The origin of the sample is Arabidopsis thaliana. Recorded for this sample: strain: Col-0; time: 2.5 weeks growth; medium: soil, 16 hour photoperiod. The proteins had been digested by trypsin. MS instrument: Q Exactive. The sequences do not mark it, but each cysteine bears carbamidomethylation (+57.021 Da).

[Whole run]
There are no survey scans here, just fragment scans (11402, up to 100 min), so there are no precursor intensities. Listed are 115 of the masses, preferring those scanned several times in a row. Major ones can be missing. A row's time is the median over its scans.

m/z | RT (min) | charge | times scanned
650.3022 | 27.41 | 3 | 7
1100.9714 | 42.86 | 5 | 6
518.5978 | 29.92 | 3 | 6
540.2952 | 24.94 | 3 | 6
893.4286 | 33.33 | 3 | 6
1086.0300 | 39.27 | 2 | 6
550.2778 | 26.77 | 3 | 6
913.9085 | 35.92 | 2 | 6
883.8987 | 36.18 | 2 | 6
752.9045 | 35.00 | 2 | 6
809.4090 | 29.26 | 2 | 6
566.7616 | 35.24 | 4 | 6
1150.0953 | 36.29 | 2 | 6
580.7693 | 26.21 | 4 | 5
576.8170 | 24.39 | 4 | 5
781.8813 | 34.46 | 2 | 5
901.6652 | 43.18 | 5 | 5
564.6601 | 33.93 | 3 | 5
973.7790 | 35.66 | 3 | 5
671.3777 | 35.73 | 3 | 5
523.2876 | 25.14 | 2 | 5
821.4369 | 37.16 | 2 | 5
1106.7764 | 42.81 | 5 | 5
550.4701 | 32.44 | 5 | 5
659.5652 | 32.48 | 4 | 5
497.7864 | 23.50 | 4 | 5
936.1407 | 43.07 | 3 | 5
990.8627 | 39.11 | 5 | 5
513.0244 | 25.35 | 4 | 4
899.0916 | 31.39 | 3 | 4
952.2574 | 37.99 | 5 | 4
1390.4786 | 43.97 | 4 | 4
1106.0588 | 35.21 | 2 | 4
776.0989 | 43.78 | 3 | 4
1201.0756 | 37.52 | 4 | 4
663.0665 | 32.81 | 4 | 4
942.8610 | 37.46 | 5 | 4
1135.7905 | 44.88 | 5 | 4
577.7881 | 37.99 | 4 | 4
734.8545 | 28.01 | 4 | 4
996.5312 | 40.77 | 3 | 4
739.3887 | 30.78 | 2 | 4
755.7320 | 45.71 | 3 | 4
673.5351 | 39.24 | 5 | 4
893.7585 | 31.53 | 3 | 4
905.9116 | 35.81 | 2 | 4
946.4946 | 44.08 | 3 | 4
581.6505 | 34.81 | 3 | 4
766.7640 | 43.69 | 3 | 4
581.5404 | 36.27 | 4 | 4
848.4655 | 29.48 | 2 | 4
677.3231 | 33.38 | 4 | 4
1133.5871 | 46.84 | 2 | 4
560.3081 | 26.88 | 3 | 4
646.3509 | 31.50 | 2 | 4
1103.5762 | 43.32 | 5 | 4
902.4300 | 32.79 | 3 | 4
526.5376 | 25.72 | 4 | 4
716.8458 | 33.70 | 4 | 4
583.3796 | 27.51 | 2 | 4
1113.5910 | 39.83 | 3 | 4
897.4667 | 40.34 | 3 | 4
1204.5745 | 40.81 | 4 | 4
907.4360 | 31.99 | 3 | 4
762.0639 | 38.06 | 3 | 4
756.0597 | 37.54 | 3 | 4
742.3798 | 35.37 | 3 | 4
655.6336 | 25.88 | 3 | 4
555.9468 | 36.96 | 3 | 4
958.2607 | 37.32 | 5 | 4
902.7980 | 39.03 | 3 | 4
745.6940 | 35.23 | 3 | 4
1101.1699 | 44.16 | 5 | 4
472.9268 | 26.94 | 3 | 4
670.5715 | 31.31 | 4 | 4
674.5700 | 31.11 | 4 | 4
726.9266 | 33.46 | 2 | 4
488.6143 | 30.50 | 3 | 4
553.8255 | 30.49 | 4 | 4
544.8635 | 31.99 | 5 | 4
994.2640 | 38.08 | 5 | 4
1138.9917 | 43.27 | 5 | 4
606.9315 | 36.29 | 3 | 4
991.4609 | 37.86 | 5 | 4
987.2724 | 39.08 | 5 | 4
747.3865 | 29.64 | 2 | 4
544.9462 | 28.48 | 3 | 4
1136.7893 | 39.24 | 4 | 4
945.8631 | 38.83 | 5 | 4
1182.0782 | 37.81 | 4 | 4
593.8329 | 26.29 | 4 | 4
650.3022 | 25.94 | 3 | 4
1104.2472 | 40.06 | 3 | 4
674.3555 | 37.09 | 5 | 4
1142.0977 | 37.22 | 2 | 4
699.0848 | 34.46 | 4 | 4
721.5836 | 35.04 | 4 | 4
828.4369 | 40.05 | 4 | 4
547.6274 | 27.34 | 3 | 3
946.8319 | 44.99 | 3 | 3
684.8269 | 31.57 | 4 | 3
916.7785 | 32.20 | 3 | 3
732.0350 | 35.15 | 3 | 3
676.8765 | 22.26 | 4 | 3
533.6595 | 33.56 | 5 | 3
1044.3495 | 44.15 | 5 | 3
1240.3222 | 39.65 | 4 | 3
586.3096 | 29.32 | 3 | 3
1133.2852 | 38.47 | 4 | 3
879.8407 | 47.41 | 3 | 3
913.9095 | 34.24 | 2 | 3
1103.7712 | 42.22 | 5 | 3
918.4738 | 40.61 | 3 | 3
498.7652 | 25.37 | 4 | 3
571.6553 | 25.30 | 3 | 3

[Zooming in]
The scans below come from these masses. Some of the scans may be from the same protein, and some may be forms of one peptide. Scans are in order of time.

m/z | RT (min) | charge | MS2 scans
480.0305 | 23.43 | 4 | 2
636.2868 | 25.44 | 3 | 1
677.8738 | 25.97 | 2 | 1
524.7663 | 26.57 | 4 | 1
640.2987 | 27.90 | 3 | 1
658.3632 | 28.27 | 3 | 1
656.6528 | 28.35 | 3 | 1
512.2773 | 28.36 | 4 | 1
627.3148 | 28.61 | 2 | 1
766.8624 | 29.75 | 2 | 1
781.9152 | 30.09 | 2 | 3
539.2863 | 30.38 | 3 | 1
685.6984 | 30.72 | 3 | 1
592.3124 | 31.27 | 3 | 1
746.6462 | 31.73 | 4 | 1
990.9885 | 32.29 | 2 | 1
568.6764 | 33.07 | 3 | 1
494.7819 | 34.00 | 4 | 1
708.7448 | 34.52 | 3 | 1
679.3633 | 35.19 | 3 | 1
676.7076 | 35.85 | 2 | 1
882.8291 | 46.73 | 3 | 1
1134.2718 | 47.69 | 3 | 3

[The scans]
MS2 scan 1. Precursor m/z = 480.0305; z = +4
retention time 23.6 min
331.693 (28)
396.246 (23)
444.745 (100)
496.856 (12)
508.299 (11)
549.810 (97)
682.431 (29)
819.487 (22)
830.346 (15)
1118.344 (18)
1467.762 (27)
Leading candidate: IIRVEAHPIPEHPRPR
How sure: 0.90
Peak identities: 331.693 (y5^2), 444.745 (y7^2), 508.299 (y4-NH3), 549.810 (y9^2), 682.431 (b6), 819.487 (b7)

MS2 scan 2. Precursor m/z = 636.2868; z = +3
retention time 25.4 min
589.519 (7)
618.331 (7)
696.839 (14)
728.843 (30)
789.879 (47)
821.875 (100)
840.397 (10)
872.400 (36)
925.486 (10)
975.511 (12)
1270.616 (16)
Leading candidate: YTGEGESEEAKEGM(+15.99)FVK
How sure: 0.90
Peak identities: 696.839 (y13-CH4SO^2), 728.843 (y13^2), 789.879 (y15-CH4SO^2), 821.875 (y15^2), 840.397 (y16-CH4SO^2), 872.400 (y16^2), 925.486 (y8), 1270.616 (y11)

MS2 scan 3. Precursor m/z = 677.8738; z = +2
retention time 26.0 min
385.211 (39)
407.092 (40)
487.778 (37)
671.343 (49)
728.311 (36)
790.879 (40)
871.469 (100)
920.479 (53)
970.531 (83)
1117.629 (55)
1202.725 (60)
Leading candidate: SPTVVTVQPSSPR
How sure: 0.90
Peak identities: 385.211 (b4), 671.343 (y6), 871.469 (y8), 970.531 (y9)

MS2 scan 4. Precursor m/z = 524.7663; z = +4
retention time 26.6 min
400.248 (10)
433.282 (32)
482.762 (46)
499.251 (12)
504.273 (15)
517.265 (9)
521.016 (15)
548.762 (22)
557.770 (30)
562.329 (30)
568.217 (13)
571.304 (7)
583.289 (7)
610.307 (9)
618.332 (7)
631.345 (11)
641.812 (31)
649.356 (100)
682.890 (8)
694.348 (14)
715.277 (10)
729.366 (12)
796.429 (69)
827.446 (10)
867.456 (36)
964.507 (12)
Leading candidate: QAGEEAM(+15.99)KLASPAFSEASKK
How sure: 0.90
Peak identities: 433.282 (y4), 482.762 (y9^2), 504.273 (y14^3), 517.265 (y10-H2O^2), 557.770 (b11-H2O^2), 562.329 (y5), 618.332 (y12^2), 631.345 (y6-H2O), 641.812 (b13-H2O^2), 649.356 (y6), 715.277 (b7-H2O), 796.429 (y7), 867.456 (y8), 964.507 (y9)

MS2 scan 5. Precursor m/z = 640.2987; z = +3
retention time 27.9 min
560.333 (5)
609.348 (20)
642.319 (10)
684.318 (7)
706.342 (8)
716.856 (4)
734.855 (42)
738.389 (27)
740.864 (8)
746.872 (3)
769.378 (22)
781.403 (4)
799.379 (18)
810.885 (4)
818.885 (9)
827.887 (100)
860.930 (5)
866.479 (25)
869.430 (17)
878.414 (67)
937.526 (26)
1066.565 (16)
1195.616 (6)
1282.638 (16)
Leading candidate: unassigned

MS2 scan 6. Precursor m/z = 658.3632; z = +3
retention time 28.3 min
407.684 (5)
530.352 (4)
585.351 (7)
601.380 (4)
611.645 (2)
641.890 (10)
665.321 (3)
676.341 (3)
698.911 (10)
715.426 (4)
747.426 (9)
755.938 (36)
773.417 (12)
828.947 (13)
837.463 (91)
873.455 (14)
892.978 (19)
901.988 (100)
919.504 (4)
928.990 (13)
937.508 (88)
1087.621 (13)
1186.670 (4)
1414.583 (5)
Leading candidate: VAEYNNIRGQLNAINRK
How sure: 0.99
Peak identities: 585.351 (y10^2), 601.380 (y5), 641.890 (y11^2), 698.911 (y12^2), 715.426 (y6), 747.426 (y13-NH3^2), 755.938 (y13^2), 828.947 (y14-NH3^2), 837.463 (y14^2), 892.978 (y15-H2O^2), 901.988 (y15^2), 928.990 (y16-NH3^2), 937.508 (y16^2)

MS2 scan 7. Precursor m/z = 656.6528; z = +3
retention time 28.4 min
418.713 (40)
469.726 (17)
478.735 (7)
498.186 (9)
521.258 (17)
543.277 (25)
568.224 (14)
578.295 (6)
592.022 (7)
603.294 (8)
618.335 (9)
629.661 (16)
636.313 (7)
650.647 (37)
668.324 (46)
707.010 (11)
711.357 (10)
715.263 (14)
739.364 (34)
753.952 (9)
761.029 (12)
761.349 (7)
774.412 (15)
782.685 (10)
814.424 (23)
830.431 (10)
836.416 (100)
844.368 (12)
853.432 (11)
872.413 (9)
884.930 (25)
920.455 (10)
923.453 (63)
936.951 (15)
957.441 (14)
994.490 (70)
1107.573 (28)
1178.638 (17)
Against scan 4, this peptide measures about 128.10 Da lighter. Shifted by that mass, divided by the ion's charge: scan 4's y6 to 521.258 (y5 here), y7 to 668.324 (y6 here), y8 to 739.364 (y7 here), y9 to 836.416 (y8 here), y9^2 to 418.713 (y8^2 here).
Leading candidate: QAGEEAM(+15.99)KLASPAFSEASK
How sure: 0.99
Peak identities: 418.713 (y8^2), 478.735 (b9-H2O^2), 498.186 (b5-NH3), 521.258 (y5), 618.335 (y12^2), 650.647 (precursor-H2O^3), 668.324 (y6), 739.364 (y7), 836.416 (y8), 884.930 (y17^2), 920.455 (y18^2), 923.453 (y9), 957.441 (b9-NH3), 994.490 (y10), 1107.573 (y11)

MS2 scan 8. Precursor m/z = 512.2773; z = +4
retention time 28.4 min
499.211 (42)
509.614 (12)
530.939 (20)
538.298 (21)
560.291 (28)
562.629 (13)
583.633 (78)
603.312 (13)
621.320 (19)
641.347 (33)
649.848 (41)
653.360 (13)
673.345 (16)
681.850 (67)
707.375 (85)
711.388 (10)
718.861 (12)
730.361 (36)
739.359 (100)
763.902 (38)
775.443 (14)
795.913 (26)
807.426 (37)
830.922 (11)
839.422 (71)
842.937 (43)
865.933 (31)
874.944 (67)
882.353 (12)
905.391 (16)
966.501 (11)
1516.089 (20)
Leading candidate: IAIASLDGTEVGGREM(+15.99)RVR
How sure: 0.90
Peak identities: 530.939 (y14^3), 538.298 (y9^2), 560.291 (y4-NH3), 583.633 (y16^3), 621.320 (y17^3), 649.848 (y12-CH4SO^2), 673.345 (y12-NH3^2), 681.850 (y12^2), 730.361 (y13-H2O^2), 739.359 (y13^2), 763.902 (y14-CH4SO^2), 795.913 (y14^2), 807.426 (y15-CH4SO^2), 830.922 (y15-NH3^2), 839.422 (y15^2), 842.937 (y16-CH4SO^2), 865.933 (y16-H2O^2), 874.944 (y16^2)

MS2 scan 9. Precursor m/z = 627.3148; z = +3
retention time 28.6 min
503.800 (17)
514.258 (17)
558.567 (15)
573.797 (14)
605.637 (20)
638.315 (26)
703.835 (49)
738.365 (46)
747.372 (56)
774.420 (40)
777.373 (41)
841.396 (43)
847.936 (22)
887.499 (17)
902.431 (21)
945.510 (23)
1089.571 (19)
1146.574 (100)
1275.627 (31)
Leading candidate: VVGAFMEGGSGDENKALAK
How sure: 0.90
Peak identities: 573.797 (y12^2), 638.315 (y13^2), 703.835 (y14^2), 777.373 (y15^2), 841.396 (y17^2), 945.510 (y9), 1089.571 (y11), 1146.574 (y12), 1275.627 (y13)

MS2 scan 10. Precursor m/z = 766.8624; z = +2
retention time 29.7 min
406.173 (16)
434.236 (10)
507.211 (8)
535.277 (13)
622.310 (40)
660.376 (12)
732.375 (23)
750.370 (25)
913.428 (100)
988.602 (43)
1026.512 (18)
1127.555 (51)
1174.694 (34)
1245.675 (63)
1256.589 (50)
Leading candidate: FEETLYQSTTEGK
How sure: 0.99
Peak identities: 507.211 (b4), 535.277 (y5), 622.310 (y6), 750.370 (y7), 913.428 (y8), 1026.512 (y9), 1127.555 (y10), 1256.589 (y11)

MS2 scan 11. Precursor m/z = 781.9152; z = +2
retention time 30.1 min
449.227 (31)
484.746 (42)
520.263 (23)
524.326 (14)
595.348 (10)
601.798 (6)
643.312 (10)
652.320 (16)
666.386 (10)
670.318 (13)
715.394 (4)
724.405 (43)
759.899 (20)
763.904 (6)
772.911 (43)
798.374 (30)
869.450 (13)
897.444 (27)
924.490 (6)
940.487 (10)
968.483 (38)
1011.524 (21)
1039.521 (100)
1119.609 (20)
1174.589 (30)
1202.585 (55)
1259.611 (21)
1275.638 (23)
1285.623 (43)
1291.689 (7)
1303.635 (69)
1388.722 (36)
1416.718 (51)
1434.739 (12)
Leading candidate: DRATPEQVAAYTLK
How sure: 0.99
Peak identities: 449.227 (b8^2), 484.746 (b9^2), 520.263 (b10^2), 595.348 (y5), 601.798 (b11^2), 643.312 (b12-H2O^2), 652.320 (b12^2), 666.386 (y6), 670.318 (b6), 715.394 (y13-H2O^2), 724.405 (y13^2), 772.911 (precursor-H2O^2), 798.374 (b7), 869.450 (a8), 897.444 (b8), 940.487 (a9), 968.483 (b9), 1011.524 (a10), 1039.521 (b10), 1119.609 (y10), 1174.589 (a11), 1202.585 (b11), 1275.638 (a12), 1285.623 (b12-H2O), 1291.689 (y12), 1303.635 (b12), 1388.722 (a13), 1416.718 (b13)

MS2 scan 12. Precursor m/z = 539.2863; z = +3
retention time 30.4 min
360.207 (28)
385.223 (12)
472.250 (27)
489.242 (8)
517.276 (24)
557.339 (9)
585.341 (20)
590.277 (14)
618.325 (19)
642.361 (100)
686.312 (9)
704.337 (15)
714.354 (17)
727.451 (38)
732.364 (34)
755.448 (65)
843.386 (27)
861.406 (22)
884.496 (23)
Leading candidate: RLDSIGLENTEANR(+28.03)
How sure: 0.75
Peak identities: 385.223 (b3), 472.250 (b4), 517.276 (y4), 585.341 (b5), 618.325 (y5), 642.361 (b6), 714.354 (y6-H2O), 727.451 (a7), 732.364 (y6), 755.448 (b7), 843.386 (y7-H2O), 861.406 (y7), 884.496 (b8)

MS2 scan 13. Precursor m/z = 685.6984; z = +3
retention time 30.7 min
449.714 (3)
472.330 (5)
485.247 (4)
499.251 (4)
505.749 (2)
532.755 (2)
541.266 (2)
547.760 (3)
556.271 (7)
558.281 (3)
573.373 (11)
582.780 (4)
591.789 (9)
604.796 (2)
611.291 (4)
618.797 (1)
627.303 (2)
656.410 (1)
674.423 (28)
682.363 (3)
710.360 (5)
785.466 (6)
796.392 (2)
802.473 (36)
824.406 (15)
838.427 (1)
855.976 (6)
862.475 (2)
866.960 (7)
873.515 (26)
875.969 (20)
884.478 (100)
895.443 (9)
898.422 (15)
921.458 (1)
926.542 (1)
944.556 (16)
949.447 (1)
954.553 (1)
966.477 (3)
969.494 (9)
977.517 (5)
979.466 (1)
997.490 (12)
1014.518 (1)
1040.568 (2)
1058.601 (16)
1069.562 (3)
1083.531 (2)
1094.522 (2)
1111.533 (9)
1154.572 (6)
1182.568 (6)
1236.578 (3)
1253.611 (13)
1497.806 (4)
Leading candidate: TWGGRPENVNAAQTTLLAR
How sure: 0.99
Peak identities: 449.714 (b8^2), 472.330 (y4), 499.251 (b9^2), 547.760 (b10-NH3^2), 556.271 (b10^2), 558.281 (b5), 573.373 (y5), 582.780 (b11-H2O^2), 591.789 (b11^2), 618.797 (b12-NH3^2), 627.303 (b12^2), 656.410 (y6-H2O), 674.423 (y6), 785.466 (y7-NH3), 802.473 (y7), 855.976 (y16^2), 873.515 (y8), 875.969 (y17-NH3^2), 884.478 (y17^2), 898.422 (b8), 926.542 (y9-H2O), 944.556 (y9), 969.494 (a9), 977.517 (y18^2), 979.466 (b9-H2O), 997.490 (b9), 1058.601 (y10), 1083.531 (a10), 1111.533 (b10), 1154.572 (a11), 1182.568 (b11), 1236.578 (b12-NH3), 1253.611 (b12), 1497.806 (y14)

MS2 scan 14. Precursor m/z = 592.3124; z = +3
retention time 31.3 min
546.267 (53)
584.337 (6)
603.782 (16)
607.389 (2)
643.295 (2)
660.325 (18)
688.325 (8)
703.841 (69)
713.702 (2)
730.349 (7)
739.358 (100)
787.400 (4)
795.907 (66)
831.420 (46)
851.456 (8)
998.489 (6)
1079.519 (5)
Compared with scan 8, this peptide measures about 271.16 Da lighter. Shifted by that mass, divided by the ion's charge: scan 8's y12^2 to 546.267 (y10^2 here), y13^2 to 603.782 (y11^2 here), y14^2 to 660.325 (y12^2 here), y15^2 to 703.841 (y13^2 here), y16^2 to 739.358 (y14^2 here).
Leading candidate: IAIASLDGTEVGGREMR
How sure: 0.90
Peak identities: 546.267 (y10^2), 603.782 (y11^2), 660.325 (y12^2), 688.325 (y6-NH3), 703.841 (y13^2), 730.349 (y14-H2O^2), 739.358 (y14^2), 795.907 (y15^2), 831.420 (y16^2)

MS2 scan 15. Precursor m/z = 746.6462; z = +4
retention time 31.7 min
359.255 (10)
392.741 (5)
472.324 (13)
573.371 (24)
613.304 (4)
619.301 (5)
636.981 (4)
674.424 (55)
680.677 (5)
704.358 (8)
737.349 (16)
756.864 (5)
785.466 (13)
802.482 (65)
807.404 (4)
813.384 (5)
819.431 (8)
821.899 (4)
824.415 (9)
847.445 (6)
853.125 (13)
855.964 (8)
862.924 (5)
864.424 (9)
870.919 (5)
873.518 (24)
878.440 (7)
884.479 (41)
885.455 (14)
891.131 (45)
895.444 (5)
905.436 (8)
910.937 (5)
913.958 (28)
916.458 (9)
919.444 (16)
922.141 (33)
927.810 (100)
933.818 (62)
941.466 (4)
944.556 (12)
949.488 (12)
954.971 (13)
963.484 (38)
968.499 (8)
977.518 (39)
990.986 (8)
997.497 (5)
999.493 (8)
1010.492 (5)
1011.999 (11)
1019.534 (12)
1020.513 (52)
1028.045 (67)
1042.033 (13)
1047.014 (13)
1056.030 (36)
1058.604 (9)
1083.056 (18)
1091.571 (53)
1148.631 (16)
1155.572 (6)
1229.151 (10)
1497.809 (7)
Compared with scan 13, the neutral mass is about 928.48 Da heavier. Shared peaks include that scan's y7, y8, y9, y10, y14, y16^2, y17^2 and y18^2. Shifted by that mass, divided by the ion's charge: that scan's b8^2 to 913.958 (b16^2 here), b9^2 to 963.484 (b17^2 here), b10^2 to 1020.513 (b18^2 here), b11^2 to 1056.030 (b19^2 here).
Leading candidate: ALQNTCLKTWGGRPENVNAAQTTLLAR
How sure: 0.99
Peak identities: 392.741 (y7-H2O^2), 472.324 (y4), 573.371 (y5), 674.424 (y6), 680.677 (b18^3), 704.358 (b19^3), 802.482 (y7), 819.431 (y22^3), 847.445 (y16-NH3^2), 853.125 (y23^3), 855.964 (y16^2), 873.518 (y8), 884.479 (y17^2), 891.131 (y24^3), 905.436 (b16-NH3^2), 913.958 (b16^2), 933.818 (y25^3), 944.556 (y9), 954.971 (b17-NH3^2), 963.484 (b17^2), 977.518 (y18^2), 1011.999 (b18-NH3^2), 1019.534 (y19-NH3^2), 1020.513 (b18^2), 1028.045 (y19^2), 1047.014 (b19-H2O^2), 1056.030 (b19^2), 1058.604 (y10), 1148.631 (y21^2), 1155.572 (b21^2), 1497.809 (y14)

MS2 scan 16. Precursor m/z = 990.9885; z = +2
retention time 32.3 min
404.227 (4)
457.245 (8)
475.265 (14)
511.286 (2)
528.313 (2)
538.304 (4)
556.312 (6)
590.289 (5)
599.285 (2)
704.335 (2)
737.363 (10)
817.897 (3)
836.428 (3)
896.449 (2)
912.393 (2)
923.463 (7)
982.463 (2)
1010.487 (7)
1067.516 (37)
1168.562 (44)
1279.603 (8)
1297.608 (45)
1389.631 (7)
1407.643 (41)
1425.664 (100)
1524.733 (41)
Leading candidate: TINQVQETGSSVFDATQR
How sure: 0.99
Peak identities: 404.227 (y3), 457.245 (b4), 475.265 (y4), 528.313 (a5), 538.304 (b5-H2O), 556.312 (b5), 590.289 (y5), 704.335 (y13-H2O^2), 737.363 (y6), 817.897 (y15-H2O^2), 836.428 (y7), 896.449 (b8-H2O), 923.463 (y8), 1010.487 (y9), 1067.516 (y10), 1168.562 (y11), 1279.603 (y12-H2O), 1297.608 (y12), 1407.643 (y13-H2O), 1425.664 (y13), 1524.733 (y14)

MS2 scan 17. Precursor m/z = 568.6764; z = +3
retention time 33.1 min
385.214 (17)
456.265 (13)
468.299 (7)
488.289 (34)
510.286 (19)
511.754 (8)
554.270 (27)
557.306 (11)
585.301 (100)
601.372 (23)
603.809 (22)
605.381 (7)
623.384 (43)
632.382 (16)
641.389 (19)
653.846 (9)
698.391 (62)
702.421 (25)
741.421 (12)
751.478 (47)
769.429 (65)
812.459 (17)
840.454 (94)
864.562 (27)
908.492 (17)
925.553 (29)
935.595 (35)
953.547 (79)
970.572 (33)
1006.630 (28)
Leading candidate: RVEAEIAALKISYLK
How sure: 0.99
Peak identities: 385.214 (b3), 456.265 (b4), 468.299 (y8^2), 510.286 (y4), 557.306 (a5), 585.301 (b5), 605.381 (y5-H2O), 623.384 (y5), 632.382 (b12-H2O^2), 641.389 (b12^2), 698.391 (b6), 751.478 (y6), 769.429 (b7), 840.454 (b8), 864.562 (y7), 925.553 (a9), 935.595 (y8), 953.547 (b9), 1006.630 (y9)

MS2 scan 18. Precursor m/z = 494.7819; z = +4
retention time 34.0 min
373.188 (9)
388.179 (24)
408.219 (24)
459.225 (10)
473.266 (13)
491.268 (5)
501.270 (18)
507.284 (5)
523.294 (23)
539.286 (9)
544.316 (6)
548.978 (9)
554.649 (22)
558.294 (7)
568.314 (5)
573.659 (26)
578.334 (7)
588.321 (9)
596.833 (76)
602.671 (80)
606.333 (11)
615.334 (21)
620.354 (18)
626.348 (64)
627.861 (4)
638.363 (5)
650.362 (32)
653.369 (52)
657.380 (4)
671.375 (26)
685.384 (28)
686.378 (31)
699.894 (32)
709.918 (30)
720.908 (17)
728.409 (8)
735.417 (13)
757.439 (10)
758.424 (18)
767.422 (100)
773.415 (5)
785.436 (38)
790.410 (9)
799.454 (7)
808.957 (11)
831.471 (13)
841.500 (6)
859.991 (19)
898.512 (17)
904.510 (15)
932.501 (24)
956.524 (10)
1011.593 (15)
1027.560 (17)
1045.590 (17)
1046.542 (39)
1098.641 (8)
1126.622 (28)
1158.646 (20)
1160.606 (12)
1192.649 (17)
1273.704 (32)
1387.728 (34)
Leading candidate: VASGKDLLFVRPDAVFNK
How sure: 0.99
Peak identities: 408.219 (y3), 507.284 (y4), 523.294 (y9^2), 554.649 (y14^3), 558.294 (b6), 573.659 (y15^3), 578.334 (y5), 588.321 (y10-NH3^2), 596.833 (y10^2), 602.671 (y16^3), 626.348 (y17^3), 653.369 (y11^2), 671.375 (b7), 699.894 (b13^2), 709.918 (y12^2), 735.417 (b14^2), 758.424 (y13-H2O^2), 767.422 (y13^2), 790.410 (y7), 831.471 (y14^2), 859.991 (y15^2), 1027.560 (y9-H2O), 1045.590 (y9), 1192.649 (y10)

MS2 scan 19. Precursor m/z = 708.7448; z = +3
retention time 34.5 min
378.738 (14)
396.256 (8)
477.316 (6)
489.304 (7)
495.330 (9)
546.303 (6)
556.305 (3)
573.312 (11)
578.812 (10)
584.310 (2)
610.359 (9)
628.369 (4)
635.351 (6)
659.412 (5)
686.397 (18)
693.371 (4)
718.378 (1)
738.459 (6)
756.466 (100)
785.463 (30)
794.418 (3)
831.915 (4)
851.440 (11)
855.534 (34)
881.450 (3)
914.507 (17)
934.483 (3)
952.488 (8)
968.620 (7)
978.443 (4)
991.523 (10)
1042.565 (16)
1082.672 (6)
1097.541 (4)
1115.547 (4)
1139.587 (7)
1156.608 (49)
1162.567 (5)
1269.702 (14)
Leading candidate: KMVDVLVEQNIVPGIKVDK
How sure: 0.99
Peak identities: 378.738 (y7^2), 489.304 (y4), 495.330 (internal-PGIKV), 573.312 (b5), 578.812 (b10^2), 610.359 (internal-PGIKVD), 635.351 (b11^2), 659.412 (y6), 686.397 (b6), 738.459 (y7-H2O), 756.466 (y7), 785.463 (b7), 855.534 (y8), 914.507 (b8), 968.620 (y9), 1042.565 (b9), 1082.672 (y10), 1139.587 (b10-NH3), 1156.608 (b10), 1269.702 (b11)

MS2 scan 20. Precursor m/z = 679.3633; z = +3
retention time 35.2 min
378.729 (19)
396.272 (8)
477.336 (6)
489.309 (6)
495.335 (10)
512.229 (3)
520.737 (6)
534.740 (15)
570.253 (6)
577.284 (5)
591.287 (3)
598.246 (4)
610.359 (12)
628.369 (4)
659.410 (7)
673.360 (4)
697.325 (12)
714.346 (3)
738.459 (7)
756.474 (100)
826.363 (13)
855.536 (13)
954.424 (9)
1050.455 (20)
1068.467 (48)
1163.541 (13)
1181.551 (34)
Relative to scan 19, the neutral mass is about 88.14 Da lighter. The peaks in common include scan 19's y4, y6, y7, y7^2 and y8. Shifted by that mass: scan 19's b6 to 598.246 (b5 here), b7 to 697.325 (b6 here), b8 to 826.363 (b7 here), b9 to 954.424 (b8 here), b10 to 1068.467 (b9 here).
Leading candidate: M(+15.99)VDVLVEQNIVPGIKVDK, carrying an aluminium ion in place of three protons (+23.958 Da) at an undetermined site
How sure: 0.90
Peak identities: 378.729 (y7^2), 489.309 (y4), 495.335 (internal-PGIKV), 570.253 (a5), 598.246 (b5), 610.359 (internal-PGIKVD), 659.410 (y6), 673.360 (precursor-H2O^3), 697.325 (b6), 738.459 (y7-H2O), 756.474 (y7), 826.363 (b7), 855.536 (y8), 954.424 (b8), 1050.455 (b9-H2O), 1068.467 (b9), 1163.541 (b10-H2O), 1181.551 (b10)

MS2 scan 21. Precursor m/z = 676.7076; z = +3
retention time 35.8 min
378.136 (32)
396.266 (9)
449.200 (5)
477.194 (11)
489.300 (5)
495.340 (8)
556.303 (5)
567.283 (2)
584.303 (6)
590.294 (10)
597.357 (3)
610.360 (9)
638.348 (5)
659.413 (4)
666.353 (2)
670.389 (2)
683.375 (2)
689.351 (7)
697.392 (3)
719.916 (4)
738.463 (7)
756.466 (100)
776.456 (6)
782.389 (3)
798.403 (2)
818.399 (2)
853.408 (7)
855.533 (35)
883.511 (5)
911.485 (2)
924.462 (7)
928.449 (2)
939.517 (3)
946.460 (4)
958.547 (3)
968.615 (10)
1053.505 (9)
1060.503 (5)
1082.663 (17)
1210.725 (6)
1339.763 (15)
Against scan 19, this peptide measures about 96.11 Da lighter. The peaks in common include scan 19's y4, y6, y7, y8, y9 and y10. Shifted by that mass: that scan's b5 to 477.194 (b4 here), b6 to 590.294 (b5 here), b7 to 689.351 (b6 here), b8 to 818.399 (b7 here), b9 to 946.460 (b8 here).
Leading candidate: M(+31.99)VDVLVEQNIVPGIKVDK
How sure: 0.90
Peak identities: 378.136 (b3), 477.194 (b4), 489.300 (y4), 590.294 (b5), 597.357 (y11-NH3^2), 610.360 (internal-PGIKVD), 659.413 (y6), 670.389 (y12^2), 689.351 (b6), 719.916 (y13^2), 738.463 (y7-H2O), 756.466 (y7), 776.456 (y14^2), 818.399 (b7), 855.533 (y8), 883.511 (y16^2), 928.449 (b8-H2O), 946.460 (b8), 968.615 (y9), 1060.503 (b9), 1082.663 (y10), 1210.725 (y11), 1339.763 (y12)

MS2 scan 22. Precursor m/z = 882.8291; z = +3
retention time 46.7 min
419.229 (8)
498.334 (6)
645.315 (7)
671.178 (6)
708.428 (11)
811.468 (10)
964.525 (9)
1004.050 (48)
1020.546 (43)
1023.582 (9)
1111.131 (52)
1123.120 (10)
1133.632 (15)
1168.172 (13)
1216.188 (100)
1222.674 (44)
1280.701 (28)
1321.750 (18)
Leading candidate: SQPLTISDLIEKVAQTDVAYTLIK
How sure: 0.90
Peak identities: 708.428 (y6), 1004.050 (y18^2), 1023.582 (y9), 1111.131 (y20^2), 1133.632 (y10-H2O), 1216.188 (y22^2), 1222.674 (y11), 1321.750 (y12)

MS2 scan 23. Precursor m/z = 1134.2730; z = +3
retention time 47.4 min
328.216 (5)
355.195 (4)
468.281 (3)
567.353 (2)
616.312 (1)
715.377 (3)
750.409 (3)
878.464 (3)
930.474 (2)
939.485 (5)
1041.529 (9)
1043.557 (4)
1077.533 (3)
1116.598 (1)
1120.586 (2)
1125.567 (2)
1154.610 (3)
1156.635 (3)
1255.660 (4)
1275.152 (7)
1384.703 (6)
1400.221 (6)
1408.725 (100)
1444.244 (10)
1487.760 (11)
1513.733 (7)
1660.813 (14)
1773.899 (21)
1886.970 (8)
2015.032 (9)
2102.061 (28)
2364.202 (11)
Leading candidate: TLLVSAPGLGQYVSGAILFEETLYQSTTEGKK
How sure: 0.99
Peak identities: 567.353 (b6-H2O), 616.312 (internal-PGLGQY), 750.409 (y7), 878.464 (y8), 1041.529 (y9), 1154.610 (y10), 1255.660 (y11), 1275.152 (y23^2), 1384.703 (y12), 1400.221 (y26-NH3^2), 1408.725 (y26^2), 1444.244 (y27^2), 1487.760 (y28^2), 1513.733 (y13), 1660.813 (y14), 1773.899 (y15), 1886.970 (y16), 2015.032 (y18), 2102.061 (y19), 2364.202 (y21)

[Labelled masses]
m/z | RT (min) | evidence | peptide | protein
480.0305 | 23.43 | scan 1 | IIRVEAHPIPEHPRPR | CHLP
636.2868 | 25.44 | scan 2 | YTGEGESEEAKEGM(+15.99)FVK | FBA2 (or a close relative)
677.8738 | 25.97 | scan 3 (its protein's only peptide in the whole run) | SPTVVTVQPSSPR | hypothetical protein (A0A7G2DQ29) (rests on one peptide)
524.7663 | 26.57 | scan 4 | QAGEEAM(+15.99)KLASPAFSEASKK | CAS
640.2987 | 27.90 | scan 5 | unknown | -
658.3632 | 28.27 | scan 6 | VAEYNNIRGQLNAINRK | VHA-C
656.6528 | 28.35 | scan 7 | QAGEEAM(+15.99)KLASPAFSEASK | CAS
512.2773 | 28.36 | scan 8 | IAIASLDGTEVGGREM(+15.99)RVR | Pyruvate dehydrogenase E1 component subunit alpha (A0A7G2DRX4)
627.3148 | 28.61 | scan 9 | VVGAFMEGGSGDENKALAK | MDAR1
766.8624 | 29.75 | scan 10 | FEETLYQSTTEGK | FBA2
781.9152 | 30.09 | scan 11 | DRATPEQVAAYTLK | FBA2
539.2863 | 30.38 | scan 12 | RLDSIGLENTEANR(+28.03) (uncertain) | FBA2, if the peptide is right
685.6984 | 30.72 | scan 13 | TWGGRPENVNAAQTTLLAR | FBA2
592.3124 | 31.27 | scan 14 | IAIASLDGTEVGGREMR | Pyruvate dehydrogenase E1 component subunit alpha (A0A7G2DRX4)
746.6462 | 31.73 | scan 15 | ALQNTCLKTWGGRPENVNAAQTTLLAR | FBA2
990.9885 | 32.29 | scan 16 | TINQVQETGSSVFDATQR | CAS
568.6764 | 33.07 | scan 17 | RVEAEIAALKISYLK | CAS
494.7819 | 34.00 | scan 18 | VASGKDLLFVRPDAVFNK | glucose-6-phosphate 1-epimerase (Q9FJY6)
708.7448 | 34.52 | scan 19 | KMVDVLVEQNIVPGIKVDK | FBA2 (or a close relative)
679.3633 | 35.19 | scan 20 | M(+15.99)VDVLVEQNIVPGIKVDK and an aluminium ion in place of three protons (+23.958 Da), position not fixed by the fragments | FBA2 (or a close relative)
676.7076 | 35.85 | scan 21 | M(+31.99)VDVLVEQNIVPGIKVDK | FBA2 (or a close relative)
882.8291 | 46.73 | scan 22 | SQPLTISDLIEKVAQTDVAYTLIK | PTAC16
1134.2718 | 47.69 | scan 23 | TLLVSAPGLGQYVSGAILFEETLYQSTTEGKK | FBA2

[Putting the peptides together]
- Scans 2, 10, 11, 13, 15, 19, 20, 21 and 23: 8 peptides of Fructose-bisphosphate aldolase 2, chloroplastic (FBA2, Q944G9). These scans cover residues 100-149, 279-292, 340-366 and 378-394 of its 398 residues. 3 of the peptides could also come from a close relative. Scan 12 may belong here too.
- Scans 4, 7, 16 and 17: 4 peptides of Calcium sensing receptor, chloroplastic (CAS, Q9FN48). These scans cover residues 76-93, 115-134 and 283-297 of its 387 residues.
- Scans 8 and 14: 2 peptides of Pyruvate dehydrogenase E1 component subunit alpha (AT9943_LOCUS7, A0A7G2DRX4). These scans cover residues 706-724 of its 835 residues.